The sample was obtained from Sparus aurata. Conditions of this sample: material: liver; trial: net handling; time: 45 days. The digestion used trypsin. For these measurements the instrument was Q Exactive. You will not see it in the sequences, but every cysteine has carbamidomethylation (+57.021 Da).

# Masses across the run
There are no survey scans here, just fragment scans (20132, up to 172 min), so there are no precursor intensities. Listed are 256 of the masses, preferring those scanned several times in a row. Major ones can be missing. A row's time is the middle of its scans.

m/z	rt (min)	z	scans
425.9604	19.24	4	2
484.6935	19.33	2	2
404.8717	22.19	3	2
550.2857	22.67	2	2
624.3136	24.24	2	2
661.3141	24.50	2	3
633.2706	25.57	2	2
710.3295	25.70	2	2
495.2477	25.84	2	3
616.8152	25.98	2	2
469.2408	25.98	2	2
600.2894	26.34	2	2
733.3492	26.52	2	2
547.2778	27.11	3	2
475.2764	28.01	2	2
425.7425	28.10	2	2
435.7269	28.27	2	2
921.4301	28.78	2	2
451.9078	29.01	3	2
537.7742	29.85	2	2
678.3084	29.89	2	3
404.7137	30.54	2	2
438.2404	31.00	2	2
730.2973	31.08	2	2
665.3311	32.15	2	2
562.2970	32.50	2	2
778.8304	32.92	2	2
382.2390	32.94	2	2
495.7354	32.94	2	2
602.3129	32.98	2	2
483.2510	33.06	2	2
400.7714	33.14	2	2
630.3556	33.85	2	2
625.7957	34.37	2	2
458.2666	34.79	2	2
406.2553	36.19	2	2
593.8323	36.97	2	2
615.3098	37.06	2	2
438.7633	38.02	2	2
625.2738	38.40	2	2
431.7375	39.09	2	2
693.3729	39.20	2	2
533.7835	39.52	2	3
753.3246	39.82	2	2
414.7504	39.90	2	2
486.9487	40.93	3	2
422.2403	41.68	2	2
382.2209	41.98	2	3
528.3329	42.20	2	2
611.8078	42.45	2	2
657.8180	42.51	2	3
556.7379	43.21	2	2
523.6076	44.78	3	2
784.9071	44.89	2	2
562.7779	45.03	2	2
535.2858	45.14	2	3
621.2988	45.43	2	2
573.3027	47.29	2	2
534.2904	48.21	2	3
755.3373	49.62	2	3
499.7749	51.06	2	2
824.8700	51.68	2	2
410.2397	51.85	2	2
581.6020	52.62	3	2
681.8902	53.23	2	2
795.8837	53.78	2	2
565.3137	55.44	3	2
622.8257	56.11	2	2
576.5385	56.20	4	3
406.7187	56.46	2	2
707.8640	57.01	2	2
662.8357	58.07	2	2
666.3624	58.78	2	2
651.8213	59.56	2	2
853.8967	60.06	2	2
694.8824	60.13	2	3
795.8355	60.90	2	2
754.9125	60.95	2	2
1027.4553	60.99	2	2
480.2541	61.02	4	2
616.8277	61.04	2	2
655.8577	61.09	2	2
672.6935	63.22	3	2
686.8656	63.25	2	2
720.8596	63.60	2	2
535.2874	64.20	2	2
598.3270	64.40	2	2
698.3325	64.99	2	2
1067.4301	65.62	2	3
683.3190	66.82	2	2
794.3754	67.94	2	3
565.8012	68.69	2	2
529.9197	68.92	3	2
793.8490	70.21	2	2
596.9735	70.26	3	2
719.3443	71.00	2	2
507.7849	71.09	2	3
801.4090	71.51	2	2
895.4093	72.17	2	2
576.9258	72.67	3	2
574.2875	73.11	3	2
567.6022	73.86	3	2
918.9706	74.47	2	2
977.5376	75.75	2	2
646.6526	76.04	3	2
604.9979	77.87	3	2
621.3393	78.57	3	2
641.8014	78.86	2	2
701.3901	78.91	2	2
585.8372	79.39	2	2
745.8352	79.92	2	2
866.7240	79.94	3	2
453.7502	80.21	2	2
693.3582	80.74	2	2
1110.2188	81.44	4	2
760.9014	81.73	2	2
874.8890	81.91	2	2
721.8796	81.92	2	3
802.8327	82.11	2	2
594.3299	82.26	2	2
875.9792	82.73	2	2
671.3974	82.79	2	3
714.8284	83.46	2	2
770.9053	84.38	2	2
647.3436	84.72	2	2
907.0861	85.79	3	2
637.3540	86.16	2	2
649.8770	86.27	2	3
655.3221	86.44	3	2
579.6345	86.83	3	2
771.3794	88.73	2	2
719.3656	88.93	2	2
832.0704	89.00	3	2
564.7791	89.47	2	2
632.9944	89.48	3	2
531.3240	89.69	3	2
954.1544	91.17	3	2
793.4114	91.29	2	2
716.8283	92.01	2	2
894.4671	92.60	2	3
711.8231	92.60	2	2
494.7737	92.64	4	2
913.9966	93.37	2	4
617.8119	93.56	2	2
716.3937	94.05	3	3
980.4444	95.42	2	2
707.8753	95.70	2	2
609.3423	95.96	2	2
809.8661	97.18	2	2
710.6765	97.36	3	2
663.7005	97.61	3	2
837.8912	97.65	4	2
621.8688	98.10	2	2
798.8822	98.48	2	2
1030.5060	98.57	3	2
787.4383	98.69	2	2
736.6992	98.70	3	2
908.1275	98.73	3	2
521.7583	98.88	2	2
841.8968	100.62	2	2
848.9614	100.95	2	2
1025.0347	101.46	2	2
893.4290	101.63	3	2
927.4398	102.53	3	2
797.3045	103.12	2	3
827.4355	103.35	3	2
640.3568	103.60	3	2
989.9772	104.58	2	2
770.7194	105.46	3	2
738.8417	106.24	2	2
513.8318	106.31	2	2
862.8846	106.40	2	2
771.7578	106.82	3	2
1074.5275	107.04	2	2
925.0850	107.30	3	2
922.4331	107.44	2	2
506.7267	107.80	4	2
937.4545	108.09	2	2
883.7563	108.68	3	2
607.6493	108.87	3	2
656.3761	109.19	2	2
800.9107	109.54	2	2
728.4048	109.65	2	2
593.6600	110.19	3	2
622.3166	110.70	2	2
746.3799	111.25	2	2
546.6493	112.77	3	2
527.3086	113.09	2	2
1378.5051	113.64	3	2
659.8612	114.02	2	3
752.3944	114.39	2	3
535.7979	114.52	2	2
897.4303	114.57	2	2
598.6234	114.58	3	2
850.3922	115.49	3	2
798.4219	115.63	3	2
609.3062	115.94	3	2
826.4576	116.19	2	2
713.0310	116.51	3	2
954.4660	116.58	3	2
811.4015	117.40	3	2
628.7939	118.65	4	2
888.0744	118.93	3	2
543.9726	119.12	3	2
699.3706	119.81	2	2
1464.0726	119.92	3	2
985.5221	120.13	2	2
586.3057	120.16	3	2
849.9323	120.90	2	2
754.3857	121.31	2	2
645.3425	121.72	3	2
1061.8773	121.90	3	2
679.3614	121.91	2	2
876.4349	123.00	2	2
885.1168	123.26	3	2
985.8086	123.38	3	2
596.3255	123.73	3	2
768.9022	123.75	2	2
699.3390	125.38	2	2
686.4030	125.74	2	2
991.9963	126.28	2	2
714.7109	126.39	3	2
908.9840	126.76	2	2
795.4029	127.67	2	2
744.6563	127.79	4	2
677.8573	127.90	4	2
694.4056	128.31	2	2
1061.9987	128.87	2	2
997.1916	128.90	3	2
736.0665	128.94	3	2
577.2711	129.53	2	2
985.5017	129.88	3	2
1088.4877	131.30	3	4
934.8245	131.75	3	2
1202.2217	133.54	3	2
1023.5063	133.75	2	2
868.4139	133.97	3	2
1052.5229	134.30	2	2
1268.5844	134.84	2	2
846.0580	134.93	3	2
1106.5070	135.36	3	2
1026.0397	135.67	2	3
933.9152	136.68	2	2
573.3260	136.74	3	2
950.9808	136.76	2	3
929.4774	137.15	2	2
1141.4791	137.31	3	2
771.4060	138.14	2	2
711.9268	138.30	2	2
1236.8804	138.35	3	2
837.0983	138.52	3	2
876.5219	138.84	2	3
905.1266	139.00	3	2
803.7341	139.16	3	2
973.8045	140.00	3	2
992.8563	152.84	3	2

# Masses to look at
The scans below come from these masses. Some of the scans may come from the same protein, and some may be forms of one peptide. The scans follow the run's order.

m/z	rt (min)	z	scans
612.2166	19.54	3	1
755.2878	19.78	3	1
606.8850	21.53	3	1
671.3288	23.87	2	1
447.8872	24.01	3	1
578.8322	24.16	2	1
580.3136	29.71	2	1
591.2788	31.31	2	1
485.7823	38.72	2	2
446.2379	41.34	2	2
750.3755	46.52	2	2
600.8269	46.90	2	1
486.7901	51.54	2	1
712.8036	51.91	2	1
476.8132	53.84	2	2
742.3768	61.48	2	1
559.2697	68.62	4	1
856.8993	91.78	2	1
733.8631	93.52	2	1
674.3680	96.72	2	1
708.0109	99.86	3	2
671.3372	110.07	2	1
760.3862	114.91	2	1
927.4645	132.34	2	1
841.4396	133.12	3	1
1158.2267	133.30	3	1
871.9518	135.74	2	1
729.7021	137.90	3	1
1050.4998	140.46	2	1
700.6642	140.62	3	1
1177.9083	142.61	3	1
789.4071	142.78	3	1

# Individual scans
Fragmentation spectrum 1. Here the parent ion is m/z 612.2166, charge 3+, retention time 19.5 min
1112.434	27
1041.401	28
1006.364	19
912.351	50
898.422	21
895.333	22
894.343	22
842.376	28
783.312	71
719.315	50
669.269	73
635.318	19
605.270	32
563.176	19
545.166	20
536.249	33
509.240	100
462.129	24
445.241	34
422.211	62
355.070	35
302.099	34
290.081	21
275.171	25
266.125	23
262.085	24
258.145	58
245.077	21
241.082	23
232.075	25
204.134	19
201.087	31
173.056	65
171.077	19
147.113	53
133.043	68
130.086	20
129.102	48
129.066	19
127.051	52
Peak assignments: y1 +K (147.113); y2 +Q (275.171); y3 +M[+15.9949] (422.211); y4 +S (509.240); y5 +C (669.269); y6 +N (783.312); y7 +E (912.351); y8 +E (1041.401); y9 +A (1112.434); b2 +GD (173.056); b3 +E (302.099); b4 +C (462.129); b5 +T (563.176); y1-18 (129.102); y1-17 (130.086); y2-17 (258.145); y4-64 (445.241); y5-64 (605.270); y6-64 (719.315); y7-18 (894.343); y7-17 (895.333); b5-18 (545.166); internal AE (201.087); internal CA (232.075); internal DE (245.077); internal CT (262.085); internal EC (290.081); imm C(cam) (133.043)
Ranking:
#1 GDECTCAEENCSM[+15.9949]QK - firm

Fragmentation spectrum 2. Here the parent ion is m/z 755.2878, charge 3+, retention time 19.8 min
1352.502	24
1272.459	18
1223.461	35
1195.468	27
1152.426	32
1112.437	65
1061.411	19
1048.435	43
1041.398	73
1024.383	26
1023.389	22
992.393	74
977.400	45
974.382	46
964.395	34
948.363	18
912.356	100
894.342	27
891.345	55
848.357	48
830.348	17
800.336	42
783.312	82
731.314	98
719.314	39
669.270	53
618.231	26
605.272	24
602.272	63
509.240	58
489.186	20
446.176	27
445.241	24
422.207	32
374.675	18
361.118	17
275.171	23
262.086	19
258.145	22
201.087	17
Relative to scan 1, the neutral mass is about 429.21 Da heavier. Shared peaks include that scan's y2, y3, y4, y5, y6, y7, y8 and y9. Shifted by that mass: that scan's b2 to 602.272 (b5 here), b3 to 731.314 (b6 here), b4 to 891.345 (b7 here), b5 to 992.393 (b8 here).
Peak assignments: y2 +QK (275.171); y3 +M[+15.9949] (422.207); y4 +S (509.240); y5 +C (669.270); y6 +N (783.312); y7 +E (912.356); y8 +E (1041.398); y9 +A (1112.437); y10 +C (1272.459); b5 (602.272); b6 +E (731.314); b7 +C (891.345); b7^2+ (446.176); b8 +T (992.393); b9 +C (1152.426); b10 +A (1223.461); b11 +E (1352.502); y2-17 (258.145); y4-64 (445.241); y5-64 (605.272); y6-64 (719.314); y7-64 (848.357); y7-18 (894.342); y8-64 (977.400); y8-18 (1023.389); y9-64 (1048.435); b8-18 (974.382); a8 (964.395); a10 (1195.468); internal AE (201.087); internal CT (262.086); internal CAE (361.118); internal CRGD (489.186)
Ranking:
#1 LCRGDECTCAEENCSM[+15.9949]QK - firm

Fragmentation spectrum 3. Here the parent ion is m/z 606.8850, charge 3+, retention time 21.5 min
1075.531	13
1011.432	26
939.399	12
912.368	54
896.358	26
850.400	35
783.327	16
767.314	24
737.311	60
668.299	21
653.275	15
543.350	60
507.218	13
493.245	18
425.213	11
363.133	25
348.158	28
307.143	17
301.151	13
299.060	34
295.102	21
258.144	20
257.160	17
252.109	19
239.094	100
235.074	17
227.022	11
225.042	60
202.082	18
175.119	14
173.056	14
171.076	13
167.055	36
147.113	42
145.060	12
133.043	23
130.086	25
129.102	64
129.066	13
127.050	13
Against scan 1, the neutral mass is about 15.99 Da lighter. Shared peaks include that scan's b2 and y1. Shifted by that mass: scan 1's y4 to 493.245, y5 to 653.275, y6 to 767.314, y7 to 896.358.
Peak assignments: y1 +K (147.113); y4 +SMQ (493.245); y5 +C (653.275); y6 +N (767.314); y7 +E (896.358); b2 +GD (173.056); y1-18 (129.102); y1-17 (130.086); y2-18 (257.160); y2-17 (258.144); a2 (145.060); imm C(cam) (133.043)
Ranking:
#1 GDECTCAEENCSMQK - good

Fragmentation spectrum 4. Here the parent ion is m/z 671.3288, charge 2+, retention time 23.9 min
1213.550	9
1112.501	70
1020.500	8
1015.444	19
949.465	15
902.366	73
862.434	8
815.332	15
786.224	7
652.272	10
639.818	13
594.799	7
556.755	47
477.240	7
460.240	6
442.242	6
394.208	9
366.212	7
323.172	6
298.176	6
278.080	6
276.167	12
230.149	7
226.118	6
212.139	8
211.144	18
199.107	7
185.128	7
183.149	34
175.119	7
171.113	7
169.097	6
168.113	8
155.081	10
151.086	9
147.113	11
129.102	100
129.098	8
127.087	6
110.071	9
Peak assignments: y1 +R (175.119); y2 +T (276.167); y5 +SCE (652.272); y6 +Y (815.332); y7 +S (902.366); y8 +L (1015.444); y9 +P (1112.501); y9^2+ (556.755); y10 +T (1213.550); b2 +KT (230.149); b2-18 (212.139); internal TP-28 (171.113); internal PL-28 (183.149); internal TP (199.107); internal PL (211.144); internal PLS (298.176)
Ranking:
#1 KTPLSYSCETR - firm

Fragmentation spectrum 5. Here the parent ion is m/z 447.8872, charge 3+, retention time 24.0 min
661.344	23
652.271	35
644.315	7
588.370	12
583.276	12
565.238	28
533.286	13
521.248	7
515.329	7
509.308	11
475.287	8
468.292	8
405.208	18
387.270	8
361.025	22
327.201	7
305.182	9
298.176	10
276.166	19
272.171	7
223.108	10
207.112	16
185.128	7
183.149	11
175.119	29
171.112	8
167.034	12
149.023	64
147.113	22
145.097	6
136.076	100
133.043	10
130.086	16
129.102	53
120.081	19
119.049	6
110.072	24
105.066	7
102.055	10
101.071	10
The same neutral mass as scan 4, in a different charge state and at about the same time. Recurring here: that scan's y1, y2 and y5.
Peak assignments: y1 +R (175.119); y2 +T (276.166); y3 +E (405.208); y4 +C (565.238); y5 +S (652.271); b3 +KTP (327.201); b5-18 (509.308); internal PLS (298.176); imm E (102.055); imm C(cam) (133.043); imm Y (136.076)
Ranking:
#1 KTPLSYSCETR - firm

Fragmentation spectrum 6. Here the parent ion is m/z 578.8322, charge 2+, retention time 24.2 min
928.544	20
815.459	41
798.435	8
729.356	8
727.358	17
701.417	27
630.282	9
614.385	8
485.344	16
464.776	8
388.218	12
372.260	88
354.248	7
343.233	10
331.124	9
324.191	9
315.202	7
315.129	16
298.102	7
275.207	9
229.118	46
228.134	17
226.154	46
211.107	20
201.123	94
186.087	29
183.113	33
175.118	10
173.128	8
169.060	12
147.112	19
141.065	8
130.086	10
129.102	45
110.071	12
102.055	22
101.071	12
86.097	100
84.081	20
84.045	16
Peak assignments: y1 +K (147.112); y2 +K (275.207); y3 +P (372.260); y4 +I (485.344); y5 +E (614.385); y6 +S (701.417); y7 +N (815.459); y8 +I (928.544); y8^2+ (464.776); b2 +EV (229.118); y1-18 (129.102); y1-17 (130.086); y3-18 (354.248); y7-17 (798.435); b2-18 (211.107); b3-18 (324.191); a1 (102.055); a2 (201.123); internal PK (226.154); internal IN (228.134); internal NSE (331.124); imm E-18 (84.045); imm K-17 (84.081); imm L/I (86.097)
Ranking:
#1 EVINSEIPKK - firm

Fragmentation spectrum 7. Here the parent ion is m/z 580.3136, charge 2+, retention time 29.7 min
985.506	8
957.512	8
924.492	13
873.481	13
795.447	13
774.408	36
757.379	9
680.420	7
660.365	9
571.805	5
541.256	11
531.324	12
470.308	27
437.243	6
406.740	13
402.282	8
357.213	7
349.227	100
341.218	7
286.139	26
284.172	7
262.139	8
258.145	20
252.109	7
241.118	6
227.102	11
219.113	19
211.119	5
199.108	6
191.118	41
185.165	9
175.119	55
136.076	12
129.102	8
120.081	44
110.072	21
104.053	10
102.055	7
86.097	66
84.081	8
Peak assignments: y1 +R (175.119); y4 +PVV (470.308); y6^2+ +AR (349.227); y7^2+ +D (406.740); b2 +AF (219.113); b9 (985.506); y6-17 (680.420); y7-17 (795.447); y8-17 (924.492); a2 (191.118); a9 (957.512); precursor-17^2+ (571.805); imm E (102.055); imm F (120.081)
Ranking:
#1 AFEDARPVVR - firm

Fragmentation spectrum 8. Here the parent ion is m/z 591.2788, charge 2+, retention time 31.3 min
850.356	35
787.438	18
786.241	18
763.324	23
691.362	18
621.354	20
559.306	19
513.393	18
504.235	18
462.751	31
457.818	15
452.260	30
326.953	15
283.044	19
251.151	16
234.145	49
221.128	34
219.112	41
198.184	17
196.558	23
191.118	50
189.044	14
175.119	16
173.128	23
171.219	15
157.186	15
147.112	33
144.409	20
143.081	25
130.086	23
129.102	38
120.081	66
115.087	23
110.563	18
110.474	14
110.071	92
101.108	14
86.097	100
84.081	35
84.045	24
Peak assignments: y1 +R (175.119); y5 (763.324); y6 +S (850.356); b2 +AF (219.112); a2 (191.118); imm Q-17 (84.045); imm L/I (86.097); imm H (110.071); imm F (120.081)
Ranking:
#1 AFLSYQHCR - good

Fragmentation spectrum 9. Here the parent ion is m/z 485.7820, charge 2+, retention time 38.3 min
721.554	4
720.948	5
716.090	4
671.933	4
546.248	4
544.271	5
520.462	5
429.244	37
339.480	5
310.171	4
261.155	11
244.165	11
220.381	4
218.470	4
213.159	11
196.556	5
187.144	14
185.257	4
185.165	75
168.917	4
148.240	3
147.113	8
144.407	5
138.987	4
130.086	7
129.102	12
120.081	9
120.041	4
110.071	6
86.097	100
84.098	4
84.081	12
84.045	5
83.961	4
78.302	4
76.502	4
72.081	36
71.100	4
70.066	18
Peak assignments: y1 +K (147.113); y2 +N (261.155); y4 +PA (429.244); y5 +D (544.271); b2 +IV (213.159); y1-18 (129.102); y1-17 (130.086); a2 (185.165); imm P (70.066); imm V (72.081); imm K-17 (84.081); imm L/I (86.097)
Ranking:
#1 IVTLDPANK - firm

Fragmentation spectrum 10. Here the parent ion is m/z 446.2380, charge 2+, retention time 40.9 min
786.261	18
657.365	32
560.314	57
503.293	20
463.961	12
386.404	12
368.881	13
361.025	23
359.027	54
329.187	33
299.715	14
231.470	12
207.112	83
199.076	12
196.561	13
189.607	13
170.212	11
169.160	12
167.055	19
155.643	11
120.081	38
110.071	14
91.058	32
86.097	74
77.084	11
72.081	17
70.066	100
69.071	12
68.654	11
Peak assignments: y4 (503.293); y5 +G (560.314); y6 +P (657.365); y6^2+ (329.187); a2 (207.112); imm P (70.066); imm L/I (86.097); imm F (120.081)
Ranking:
#1 SFPGSLQR - good

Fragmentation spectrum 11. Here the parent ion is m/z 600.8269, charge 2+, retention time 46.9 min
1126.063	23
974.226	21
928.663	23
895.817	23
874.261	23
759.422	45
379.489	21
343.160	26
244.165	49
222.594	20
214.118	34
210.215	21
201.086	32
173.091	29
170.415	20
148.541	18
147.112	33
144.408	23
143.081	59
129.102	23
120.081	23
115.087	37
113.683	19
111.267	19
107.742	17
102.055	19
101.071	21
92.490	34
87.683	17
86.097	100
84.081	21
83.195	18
Peak assignments: y1 +K (147.112); y2 +P (244.165); y7 (759.422); b2 +AA (143.081); b3 +A (214.118); b4 +E (343.160); y1-18 (129.102); a2 (115.087); internal AE-28 (173.091); internal AE (201.086); imm K-17 (84.081); imm L/I (86.097); imm E (102.055)
Ranking:
#1 AAAEVIDSTVPK - firm

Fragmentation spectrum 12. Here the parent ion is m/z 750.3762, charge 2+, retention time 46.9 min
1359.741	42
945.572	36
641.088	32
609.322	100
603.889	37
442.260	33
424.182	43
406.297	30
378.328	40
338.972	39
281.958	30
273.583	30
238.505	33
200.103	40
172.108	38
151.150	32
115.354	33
Peak assignments: y5 (609.322); b2 +QA (200.103); a2 (172.108)
Ranking:
#1 QASATM[+15.9949]TALPYTTK - tentative

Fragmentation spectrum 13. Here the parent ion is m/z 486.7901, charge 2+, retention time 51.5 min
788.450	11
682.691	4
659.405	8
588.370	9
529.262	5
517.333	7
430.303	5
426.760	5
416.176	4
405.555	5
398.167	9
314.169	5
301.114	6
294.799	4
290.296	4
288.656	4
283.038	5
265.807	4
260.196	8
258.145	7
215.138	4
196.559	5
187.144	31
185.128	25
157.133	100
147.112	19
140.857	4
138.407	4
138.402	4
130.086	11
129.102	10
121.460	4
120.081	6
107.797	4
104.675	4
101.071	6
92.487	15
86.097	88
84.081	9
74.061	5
Peak assignments: y1 +K (147.112); y2 +I (260.196); y4 +GL (430.303); y5 +S (517.333); y6 +A (588.370); y7 +A (659.405); y8 +E (788.450); b2 +AI (185.128); b3 +E (314.169); y1-18 (129.102); y1-17 (130.086); a2 (157.133); internal SGL (258.145); imm K-17 (84.081); imm L/I (86.097)
Ranking:
#1 AIEAASGLIK - firm

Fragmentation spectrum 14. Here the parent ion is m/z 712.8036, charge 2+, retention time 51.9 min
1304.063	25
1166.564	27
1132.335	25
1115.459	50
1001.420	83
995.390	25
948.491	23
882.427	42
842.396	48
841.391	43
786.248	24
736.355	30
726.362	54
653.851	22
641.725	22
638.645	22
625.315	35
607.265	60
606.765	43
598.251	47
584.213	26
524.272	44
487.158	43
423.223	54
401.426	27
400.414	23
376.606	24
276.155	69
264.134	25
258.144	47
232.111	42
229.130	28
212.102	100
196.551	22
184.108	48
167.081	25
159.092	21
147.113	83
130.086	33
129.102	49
Peak assignments: y1 +K (147.113); y2 +E (276.155); y3 +F (423.223); y4 +T (524.272); y5 +T (625.315); y6 +T (726.362); y7 +D (841.391); y8 +C (1001.420); y9 +N (1115.459); y10^2+ +P (606.765); b5 (584.213); y1-18 (129.102); y1-17 (130.086); y2-18 (258.144); y10-17^2+ (598.251); internal PN-28 (184.108); internal PN (212.102); internal PNCD (487.158); y10^2+ 13C (607.265)
Ranking:
#1 [-17.0265]-QTPNCDTTTFEK - firm

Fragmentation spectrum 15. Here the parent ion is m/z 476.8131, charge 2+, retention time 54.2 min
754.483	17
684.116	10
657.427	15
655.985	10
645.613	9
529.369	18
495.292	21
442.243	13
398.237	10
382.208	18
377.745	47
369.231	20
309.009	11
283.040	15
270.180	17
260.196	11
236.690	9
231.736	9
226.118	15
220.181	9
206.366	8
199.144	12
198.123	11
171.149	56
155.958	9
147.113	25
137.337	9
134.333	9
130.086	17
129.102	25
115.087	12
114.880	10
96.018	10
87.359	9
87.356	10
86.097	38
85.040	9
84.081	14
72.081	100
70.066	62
Peak assignments: y1 +K (147.113); y2 +I (260.196); y5 +GVL (529.369); y6 +Q (657.427); y7 +P (754.483); y7^2+ (377.745); b2 +VV (199.144); y1-18 (129.102); y1-17 (130.086); y7-17^2+ (369.231); a2 (171.149); internal PQ-28 (198.123); internal PQ (226.118); internal GVL (270.180); internal VPQG (382.208); internal QGVL (398.237); internal PQGVL (495.292); imm P (70.066); imm V (72.081); imm K-17 (84.081); imm L/I (86.097)
Ranking:
#1 VVPQGVLIK - good

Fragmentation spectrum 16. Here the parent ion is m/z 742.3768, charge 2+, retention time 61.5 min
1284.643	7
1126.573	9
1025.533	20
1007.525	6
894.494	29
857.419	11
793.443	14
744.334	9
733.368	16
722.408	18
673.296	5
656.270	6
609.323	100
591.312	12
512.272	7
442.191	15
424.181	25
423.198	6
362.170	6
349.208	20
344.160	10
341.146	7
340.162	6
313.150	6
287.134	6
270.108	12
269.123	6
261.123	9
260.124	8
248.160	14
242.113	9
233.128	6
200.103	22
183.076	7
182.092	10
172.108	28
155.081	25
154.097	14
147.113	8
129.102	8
Peak assignments: y1 +K (147.113); y2 +T (248.160); y3 +T (349.208); y4 +Y (512.272); y5 +P (609.323); y6 +L (722.408); y7 +A (793.443); y8 +T (894.494); y9 +M (1025.533); y10 +T (1126.573); y12 +SA (1284.643); b2 +QA (200.103); b3 +S (287.134); y1-18 (129.102); y5-18 (591.312); y9-18 (1007.525); b2-18 (182.092); b2-17 (183.076); b3-18 (269.123); b3-17 (270.108); b4-18 (340.162); b4-17 (341.146); b5-17 (442.191); b7-18 (673.296); b8-18 (744.334); b9-18 (857.419); a2 (172.108); precursor-18^2+ (733.368); internal PY-28 (233.128); internal SAT-18 (242.113); internal SAT (260.124); internal PY (261.123); internal PYT-18 (344.160); internal PYT (362.170)
Ranking:
#1 QASATMTALPYTTK - firm

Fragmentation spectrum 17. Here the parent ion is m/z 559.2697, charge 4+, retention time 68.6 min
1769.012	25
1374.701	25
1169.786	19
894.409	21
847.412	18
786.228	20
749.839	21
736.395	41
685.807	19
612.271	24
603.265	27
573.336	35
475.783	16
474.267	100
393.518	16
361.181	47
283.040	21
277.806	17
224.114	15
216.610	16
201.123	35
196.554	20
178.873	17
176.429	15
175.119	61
Peak assignments: y1 +R (175.119); y3 +GE (361.181); y4 +L (474.267); y5 +V (573.336); y6 +Y (736.395); b7 (894.409); b10^2+ +NQS (612.271); b11^2+ +F (685.807); b12^2+ +Q (749.839); b10-18^2+ (603.265); a2 (201.123)
Ranking:
#1 DIHRDEQNQSFQYVLGER - good

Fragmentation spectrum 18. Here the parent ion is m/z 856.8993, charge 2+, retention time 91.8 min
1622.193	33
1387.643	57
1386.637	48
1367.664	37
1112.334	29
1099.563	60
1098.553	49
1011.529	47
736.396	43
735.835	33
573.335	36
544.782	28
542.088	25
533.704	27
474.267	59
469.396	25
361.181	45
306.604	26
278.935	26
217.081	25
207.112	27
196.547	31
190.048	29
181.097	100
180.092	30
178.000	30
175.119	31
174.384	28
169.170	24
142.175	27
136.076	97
Compared with scan 17, this peptide measures about 521.27 Da lighter. Recurring here: scan 17's y1, y3, y4, y5 and y6.
Peak assignments: y1 +R (175.119); y3 +GE (361.181); y4 +L (474.267); y5 +V (573.335); y6 +Y (736.396); y8 +FQ (1011.529); y9 +S (1098.553); a2 (217.081); imm Y (136.076); y9 13C (1099.563)
Ranking:
#1 DEQNQSFQYVLGER - firm

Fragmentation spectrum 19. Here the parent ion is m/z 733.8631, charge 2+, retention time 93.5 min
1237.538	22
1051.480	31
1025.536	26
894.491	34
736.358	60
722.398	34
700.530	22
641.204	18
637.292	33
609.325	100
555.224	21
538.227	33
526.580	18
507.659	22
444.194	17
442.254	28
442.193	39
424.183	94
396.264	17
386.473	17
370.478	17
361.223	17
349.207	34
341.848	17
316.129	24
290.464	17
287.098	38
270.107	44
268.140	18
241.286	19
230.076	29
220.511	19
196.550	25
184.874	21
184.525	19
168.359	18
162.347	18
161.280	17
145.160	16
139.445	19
Relative to scan 16, the neutral mass is about 17.03 Da lighter. The peaks in common include scan 16's y3, y5, y6, y8 and y9. Moved by the same mass: that scan's b3 to 270.107.
Peak assignments: y3 +TTK (349.207); y5 +PY (609.325); y6 +L (722.398); y8 +TA (894.491); y9 +M (1025.536); b3 +[-17.0265]-QAS (270.107); b5 +AT (442.193); b5-18 (424.183); b6-18 (555.224)
Ranking:
#1 [-17.0265]-QASATMTALPYTTK - good

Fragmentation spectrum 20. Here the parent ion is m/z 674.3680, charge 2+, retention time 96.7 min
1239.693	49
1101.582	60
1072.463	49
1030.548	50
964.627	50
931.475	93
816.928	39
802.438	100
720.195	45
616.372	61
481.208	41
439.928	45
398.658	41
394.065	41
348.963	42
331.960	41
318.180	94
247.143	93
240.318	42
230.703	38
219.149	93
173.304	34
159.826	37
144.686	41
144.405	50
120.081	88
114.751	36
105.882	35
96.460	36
Peak assignments: y6 (616.372); y8 +GE (802.438); y9 +E (931.475); y10 +V (1030.548); y11 +A (1101.582); b2 +VF (247.143); b3 +A (318.180); a2 (219.149); imm F (120.081)
Ranking:
#1 VFAVEGELSGIAR - good

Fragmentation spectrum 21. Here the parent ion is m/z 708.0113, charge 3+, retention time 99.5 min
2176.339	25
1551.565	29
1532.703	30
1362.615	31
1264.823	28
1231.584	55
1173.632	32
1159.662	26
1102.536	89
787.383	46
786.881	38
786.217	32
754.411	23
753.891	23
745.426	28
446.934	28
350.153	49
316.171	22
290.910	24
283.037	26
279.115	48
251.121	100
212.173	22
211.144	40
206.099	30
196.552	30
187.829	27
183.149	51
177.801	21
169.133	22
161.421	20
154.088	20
Peak assignments: y9 (1102.536); y10 +E (1231.584); y11 +M (1362.615); y13^2+ +PL (786.881); b2 +MF (279.115); b3 +A (350.153); a2 (251.121); y13^2+ 13C (787.383)
Ranking:
#1 MFAVTPLMEPVERDEETK - good

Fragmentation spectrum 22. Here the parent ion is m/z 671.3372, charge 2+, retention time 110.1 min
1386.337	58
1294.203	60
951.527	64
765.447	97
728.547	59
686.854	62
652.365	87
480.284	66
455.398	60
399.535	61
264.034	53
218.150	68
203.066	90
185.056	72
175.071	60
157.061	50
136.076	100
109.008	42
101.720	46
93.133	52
Peak assignments: y2 +AK (218.150); y4 +YV (480.284); y6 +TA (652.365); y7 +L (765.447); y8 +W (951.527); b2 +DS (203.066); b2-18 (185.056); a2 (175.071); imm Y (136.076)
Ranking:
#1 DSSTWLTAYVAK - firm

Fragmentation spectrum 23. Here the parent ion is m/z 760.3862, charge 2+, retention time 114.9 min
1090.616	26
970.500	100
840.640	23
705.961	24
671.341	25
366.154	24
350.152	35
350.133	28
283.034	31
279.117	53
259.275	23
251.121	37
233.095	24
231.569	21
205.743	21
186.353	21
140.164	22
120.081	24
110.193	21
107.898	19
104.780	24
Peak assignments: y8 (970.500); b2 +MF (279.117); b3 +A (350.152); a2 (251.121); imm F (120.081)
Ranking:
#1 MFAVTPLMEPVER - good

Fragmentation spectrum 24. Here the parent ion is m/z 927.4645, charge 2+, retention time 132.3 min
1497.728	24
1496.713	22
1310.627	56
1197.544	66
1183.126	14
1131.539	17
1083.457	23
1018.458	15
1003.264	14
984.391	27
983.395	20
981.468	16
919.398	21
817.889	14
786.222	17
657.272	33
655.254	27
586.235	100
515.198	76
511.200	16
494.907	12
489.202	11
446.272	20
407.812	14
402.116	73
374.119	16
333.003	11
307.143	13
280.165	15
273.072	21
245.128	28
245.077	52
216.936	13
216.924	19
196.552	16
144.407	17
Peak assignments: y4 (446.272); y8 (981.468); y10 +SE (1197.544); y11 +L (1310.627); y13 +SV (1496.713); b2 +FP (245.128); y13 13C (1497.728)
Ranking:
#1 FPISVLSEEYQDALSR - good

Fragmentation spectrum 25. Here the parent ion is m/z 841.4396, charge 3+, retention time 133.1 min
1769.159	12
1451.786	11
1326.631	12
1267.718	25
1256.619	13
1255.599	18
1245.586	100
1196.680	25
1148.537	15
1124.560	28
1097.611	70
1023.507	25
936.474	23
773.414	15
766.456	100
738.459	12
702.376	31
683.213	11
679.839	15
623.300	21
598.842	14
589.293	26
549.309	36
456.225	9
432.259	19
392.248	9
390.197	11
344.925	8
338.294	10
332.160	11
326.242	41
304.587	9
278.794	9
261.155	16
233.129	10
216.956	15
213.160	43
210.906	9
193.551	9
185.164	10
Peak assignments: y2 +NK (261.155); y3 +E (390.197); y5 +AQ (589.293); y6 +L (702.376); y7 +A (773.414); y8 +Y (936.474); y9 +S (1023.507); y10 +T (1124.560); y11 +M (1255.599); y12 +A (1326.631); b7 (766.456); b8^2+ +P (432.259); b10 +YA (1097.611); b10^2+ (549.309); b11 +V (1196.680); b11^2+ (598.842); b12 +A (1267.718); a7 (738.459); internal PYA (332.160)
Ranking:
#1 RLPALTNPYAVAMTSYALAQENK - firm

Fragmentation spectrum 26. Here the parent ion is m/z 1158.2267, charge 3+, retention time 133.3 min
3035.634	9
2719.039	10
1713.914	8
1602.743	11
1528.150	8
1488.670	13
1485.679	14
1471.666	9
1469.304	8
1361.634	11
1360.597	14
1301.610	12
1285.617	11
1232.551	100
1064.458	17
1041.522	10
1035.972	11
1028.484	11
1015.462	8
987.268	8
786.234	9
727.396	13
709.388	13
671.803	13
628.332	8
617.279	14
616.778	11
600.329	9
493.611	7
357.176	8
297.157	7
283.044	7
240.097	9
Peak assignments: y9 (1064.458); y11 +PA (1232.551); y11^2+ (616.778); y12 +Q (1360.597); y13 +Q (1488.670); b3 +EQV (357.176); b6 +SAL (628.332); b7 +V (727.396); b10 +ENA (1041.522); y12-18^2+ (671.803); b2-18 (240.097); b7-18 (709.388); internal QPA (297.157); y11^2+ 13C (617.279)
Ranking:
#1 EQVSALVENAVGGQSMGTLIQQPAGCGEQNMIR - good

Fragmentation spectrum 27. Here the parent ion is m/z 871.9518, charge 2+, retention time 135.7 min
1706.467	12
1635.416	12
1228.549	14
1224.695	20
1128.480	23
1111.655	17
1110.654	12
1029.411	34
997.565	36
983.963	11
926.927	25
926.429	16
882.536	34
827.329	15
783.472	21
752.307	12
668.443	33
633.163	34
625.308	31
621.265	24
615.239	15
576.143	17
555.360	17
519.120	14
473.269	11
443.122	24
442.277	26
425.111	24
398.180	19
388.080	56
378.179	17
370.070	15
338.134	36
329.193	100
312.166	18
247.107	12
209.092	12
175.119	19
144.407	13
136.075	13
Peak assignments: y1 +R (175.119); y3 +PG (329.193); y4 +L (442.277); y5 +L (555.360); y6 +I (668.443); y7 +D (783.472); y8 +V (882.536); y9 +D (997.565); y10 +L (1110.654); y11 +N (1224.695); y3-17 (312.166); b2-18 (209.092); b3-18 (338.134); b5-18 (615.239); imm Y (136.075); y10 13C (1111.655)
Ranking:
#1 EPEYNLDVDILLPGR - firm

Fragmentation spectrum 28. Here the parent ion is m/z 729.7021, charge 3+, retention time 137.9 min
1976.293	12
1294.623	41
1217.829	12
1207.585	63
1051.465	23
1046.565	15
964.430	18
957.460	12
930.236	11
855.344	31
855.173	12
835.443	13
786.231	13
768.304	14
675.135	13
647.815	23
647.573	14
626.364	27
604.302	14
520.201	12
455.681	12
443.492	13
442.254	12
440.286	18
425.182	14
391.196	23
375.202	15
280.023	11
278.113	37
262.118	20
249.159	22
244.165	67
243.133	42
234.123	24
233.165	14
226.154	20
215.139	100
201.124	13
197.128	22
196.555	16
Peak assignments: y2 +PK (244.165); y4 +PV (440.286); y5 +W (626.364); y10 (1207.585); y10^2+ (604.302); y11 +S (1294.623); y11^2+ (647.815); b2 +EI (243.133); y2-18 (226.154); a2 (215.139); internal PV (197.128); internal IS (201.124); internal NF-28 (234.123); internal NF (262.118); internal YN (278.113); internal NFI (375.202); internal LYN (391.196); internal YNF (425.182)
Ranking:
#1 EILYNFISPEMSHWPVPK - good

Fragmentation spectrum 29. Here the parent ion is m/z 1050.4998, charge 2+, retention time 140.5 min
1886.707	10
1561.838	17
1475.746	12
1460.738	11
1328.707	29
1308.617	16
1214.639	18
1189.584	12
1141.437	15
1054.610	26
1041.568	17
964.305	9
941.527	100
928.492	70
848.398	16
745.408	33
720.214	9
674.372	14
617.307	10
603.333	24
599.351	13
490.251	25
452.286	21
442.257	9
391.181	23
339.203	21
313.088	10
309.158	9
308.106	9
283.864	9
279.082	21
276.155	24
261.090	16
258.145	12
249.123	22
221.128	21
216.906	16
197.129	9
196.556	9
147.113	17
Peak assignments: y1 +K (147.113); y2 +E (276.155); y3 +D (391.181); y4 +V (490.251); y5 +I (603.333); y6 +A (674.372); y7 +A (745.408); y9 +PV (941.527); y10 +L (1054.610); y11 +C (1214.639); y13 +FN (1475.746); b2 +TF (249.123); y2-18 (258.145); b9-18 (1141.437); a2 (221.128); internal PV (197.129); internal CF (308.106); internal PVAA (339.203); internal PVAAI (452.286)
Ranking:
#1 TFTDCFNCLPVAAIVDEK - good

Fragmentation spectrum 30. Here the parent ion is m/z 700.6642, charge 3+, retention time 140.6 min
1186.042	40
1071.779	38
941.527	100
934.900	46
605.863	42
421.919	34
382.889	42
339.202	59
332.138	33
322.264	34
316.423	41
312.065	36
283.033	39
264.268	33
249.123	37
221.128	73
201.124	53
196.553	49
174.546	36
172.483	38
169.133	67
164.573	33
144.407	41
Peak assignments: y9 (941.527); b2 +TF (249.123); a2 (221.128); internal PVAA (339.202)
Ranking:
#1 TFTDCFNCLPVAAIVDEK - tentative

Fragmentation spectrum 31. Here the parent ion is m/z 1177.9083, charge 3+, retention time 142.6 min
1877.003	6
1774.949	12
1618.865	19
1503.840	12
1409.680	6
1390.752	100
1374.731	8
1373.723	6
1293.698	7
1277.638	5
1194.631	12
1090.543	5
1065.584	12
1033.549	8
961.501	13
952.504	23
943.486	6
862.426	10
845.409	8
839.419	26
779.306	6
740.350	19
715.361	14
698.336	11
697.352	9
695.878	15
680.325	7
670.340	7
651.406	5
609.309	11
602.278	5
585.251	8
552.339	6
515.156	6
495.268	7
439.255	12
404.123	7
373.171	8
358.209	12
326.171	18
Peak assignments: y3 +PNK (358.209); y4 +H (495.268); y5 +N (609.309); y6 +M (740.350); y7 +V (839.419); y8 +I (952.504); y9 +I (1065.584); y10 +E (1194.631); y11 +V (1293.698); y12 +P (1390.752); y12^2+ (695.878); y13 +I (1503.840); y14 +D (1618.865); y16 +GV (1774.949); b6 (602.278); b7 +I (715.361); b8 +F (862.426); b9 +V (961.501); b10 +E (1090.543); y12-17 (1373.723); b6-17 (585.251); b7-18 (697.352); b7-17 (698.336); b8-17 (845.409); b9-18 (943.486); internal DIP (326.171); internal TGVD (373.171); internal CQD (404.123); internal IPVE (439.255); internal PVEII (552.339); internal PVEIIV (651.406); y12-17 13C (1374.731)
Ranking:
#1 VGTTENIFVECQDYTGVDIPVEIIVMNHPNK - firm

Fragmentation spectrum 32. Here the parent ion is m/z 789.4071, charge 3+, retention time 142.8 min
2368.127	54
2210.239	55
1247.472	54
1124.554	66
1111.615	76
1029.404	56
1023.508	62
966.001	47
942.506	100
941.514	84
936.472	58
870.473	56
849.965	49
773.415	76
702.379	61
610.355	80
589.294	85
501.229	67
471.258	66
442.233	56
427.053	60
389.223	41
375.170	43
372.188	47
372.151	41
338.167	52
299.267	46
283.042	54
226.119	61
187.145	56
Against scan 25, the neutral mass is about 156.10 Da lighter. Recurring here: scan 25's y5, y6, y7, y8, y9 and y10. Shifted by that mass: that scan's b7 to 610.355 (b6 here), b10 to 941.514 (b9 here), b12 to 1111.615 (b11 here).
Peak assignments: y5 (589.294); y6 +L (702.379); y7 +A (773.415); y8 +Y (936.472); y9 +S (1023.508); y10 +T (1124.554); b6 (610.355); b8 +PY (870.473); b9 +A (941.514); b11 +VA (1111.615); y3-18 (372.188); y4-17 (501.229); internal QEN (372.151); internal LAQE (442.233)
Ranking:
#1 LPALTNPYAVAMTSYALAQENK - good

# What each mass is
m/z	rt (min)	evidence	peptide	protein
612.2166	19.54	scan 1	GDECTCAEENCSM[+15.9949]QK	Complement C3-like (A0A671YQN5)
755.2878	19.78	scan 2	LCRGDECTCAEENCSM[+15.9949]QK	Complement C3-like (A0A671YQN5)
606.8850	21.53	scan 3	GDECTCAEENCSMQK	Complement C3-like (A0A671YQN5)
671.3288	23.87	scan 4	KTPLSYSCETR	Complement C3-like (A0A671YQN5)
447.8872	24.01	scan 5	KTPLSYSCETR	Complement C3-like (A0A671YQN5)
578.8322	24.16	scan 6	EVINSEIPKK	Complement C3-like (A0A671YQN5)
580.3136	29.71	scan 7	AFEDARPVVR	Complement C3-like (A0A671YQN5)
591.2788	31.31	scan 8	AFLSYQHCR	Complement C3-like (A0A671YQN5)
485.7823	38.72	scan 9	IVTLDPANK	Complement C3-like (A0A671YQN5)
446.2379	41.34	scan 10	SFPGSLQR	Complement C3-like (A0A671YQN5)
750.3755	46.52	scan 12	QASATM[+15.9949]TALPYTTK (uncertain)	Complement C3-like (A0A671YQN5), if the peptide is right
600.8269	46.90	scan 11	AAAEVIDSTVPK	N-acylethanolamine-hydrolyzing acid amidase (A0A671X4U9)
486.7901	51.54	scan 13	AIEAASGLIK	ATP5L
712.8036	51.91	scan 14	[-17.0265]-QTPNCDTTTFEK	Complement C3-like (A0A671YQN5)
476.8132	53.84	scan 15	VVPQGVLIK	Complement C3-like (A0A671YQN5)
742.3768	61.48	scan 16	QASATMTALPYTTK	Complement C3-like (A0A671YQN5)
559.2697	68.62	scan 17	DIHRDEQNQSFQYVLGER	Complement C3-like (A0A671YQN5)
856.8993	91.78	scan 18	DEQNQSFQYVLGER	Complement C3-like (A0A671YQN5)
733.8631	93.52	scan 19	[-17.0265]-QASATMTALPYTTK	Complement C3-like (A0A671YQN5)
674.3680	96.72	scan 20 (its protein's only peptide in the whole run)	VFAVEGELSGIAR	MVD (rests on one peptide)
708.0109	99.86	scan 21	MFAVTPLMEPVERDEETK	Complement C3-like (A0A671YQN5)
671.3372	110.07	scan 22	DSSTWLTAYVAK	Complement C3-like (A0A671YQN5)
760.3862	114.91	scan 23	MFAVTPLMEPVER	Complement C3-like (A0A671YQN5)
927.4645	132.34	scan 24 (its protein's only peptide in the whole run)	FPISVLSEEYQDALSR	GALNS (rests on one peptide)
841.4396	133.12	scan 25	RLPALTNPYAVAMTSYALAQENK	Complement C3-like (A0A671YQN5)
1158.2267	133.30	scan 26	EQVSALVENAVGGQSMGTLIQQPAGCGEQNMIR	a variant or close relative of Complement C3-like (A0A671YQN5)
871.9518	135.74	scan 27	EPEYNLDVDILLPGR	Complement C3-like (A0A671YQN5)
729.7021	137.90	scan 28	EILYNFISPEMSHWPVPK	a variant or close relative of Complement C3-like (A0A671YQN5)
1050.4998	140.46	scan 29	TFTDCFNCLPVAAIVDEK	ppp1caa
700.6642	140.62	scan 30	TFTDCFNCLPVAAIVDEK (uncertain)	ppp1caa, if the peptide is right
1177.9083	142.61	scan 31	VGTTENIFVECQDYTGVDIPVEIIVMNHPNK	Complement C3-like (A0A671YQN5)
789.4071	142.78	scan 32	LPALTNPYAVAMTSYALAQENK	Complement C3-like (A0A671YQN5)

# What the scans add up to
- Scans 1, 2, 3, 4, 5, 6, 7, 8, 9, 10, 14, 15, 16, 17, 18, 19, 21, 22, 23, 25, 26, 27, 28, 31 and 32: 22 peptides of Complement C3-like (LOC115582874, A0A671YQN5) or of its close relatives. Scan 12 may belong here too.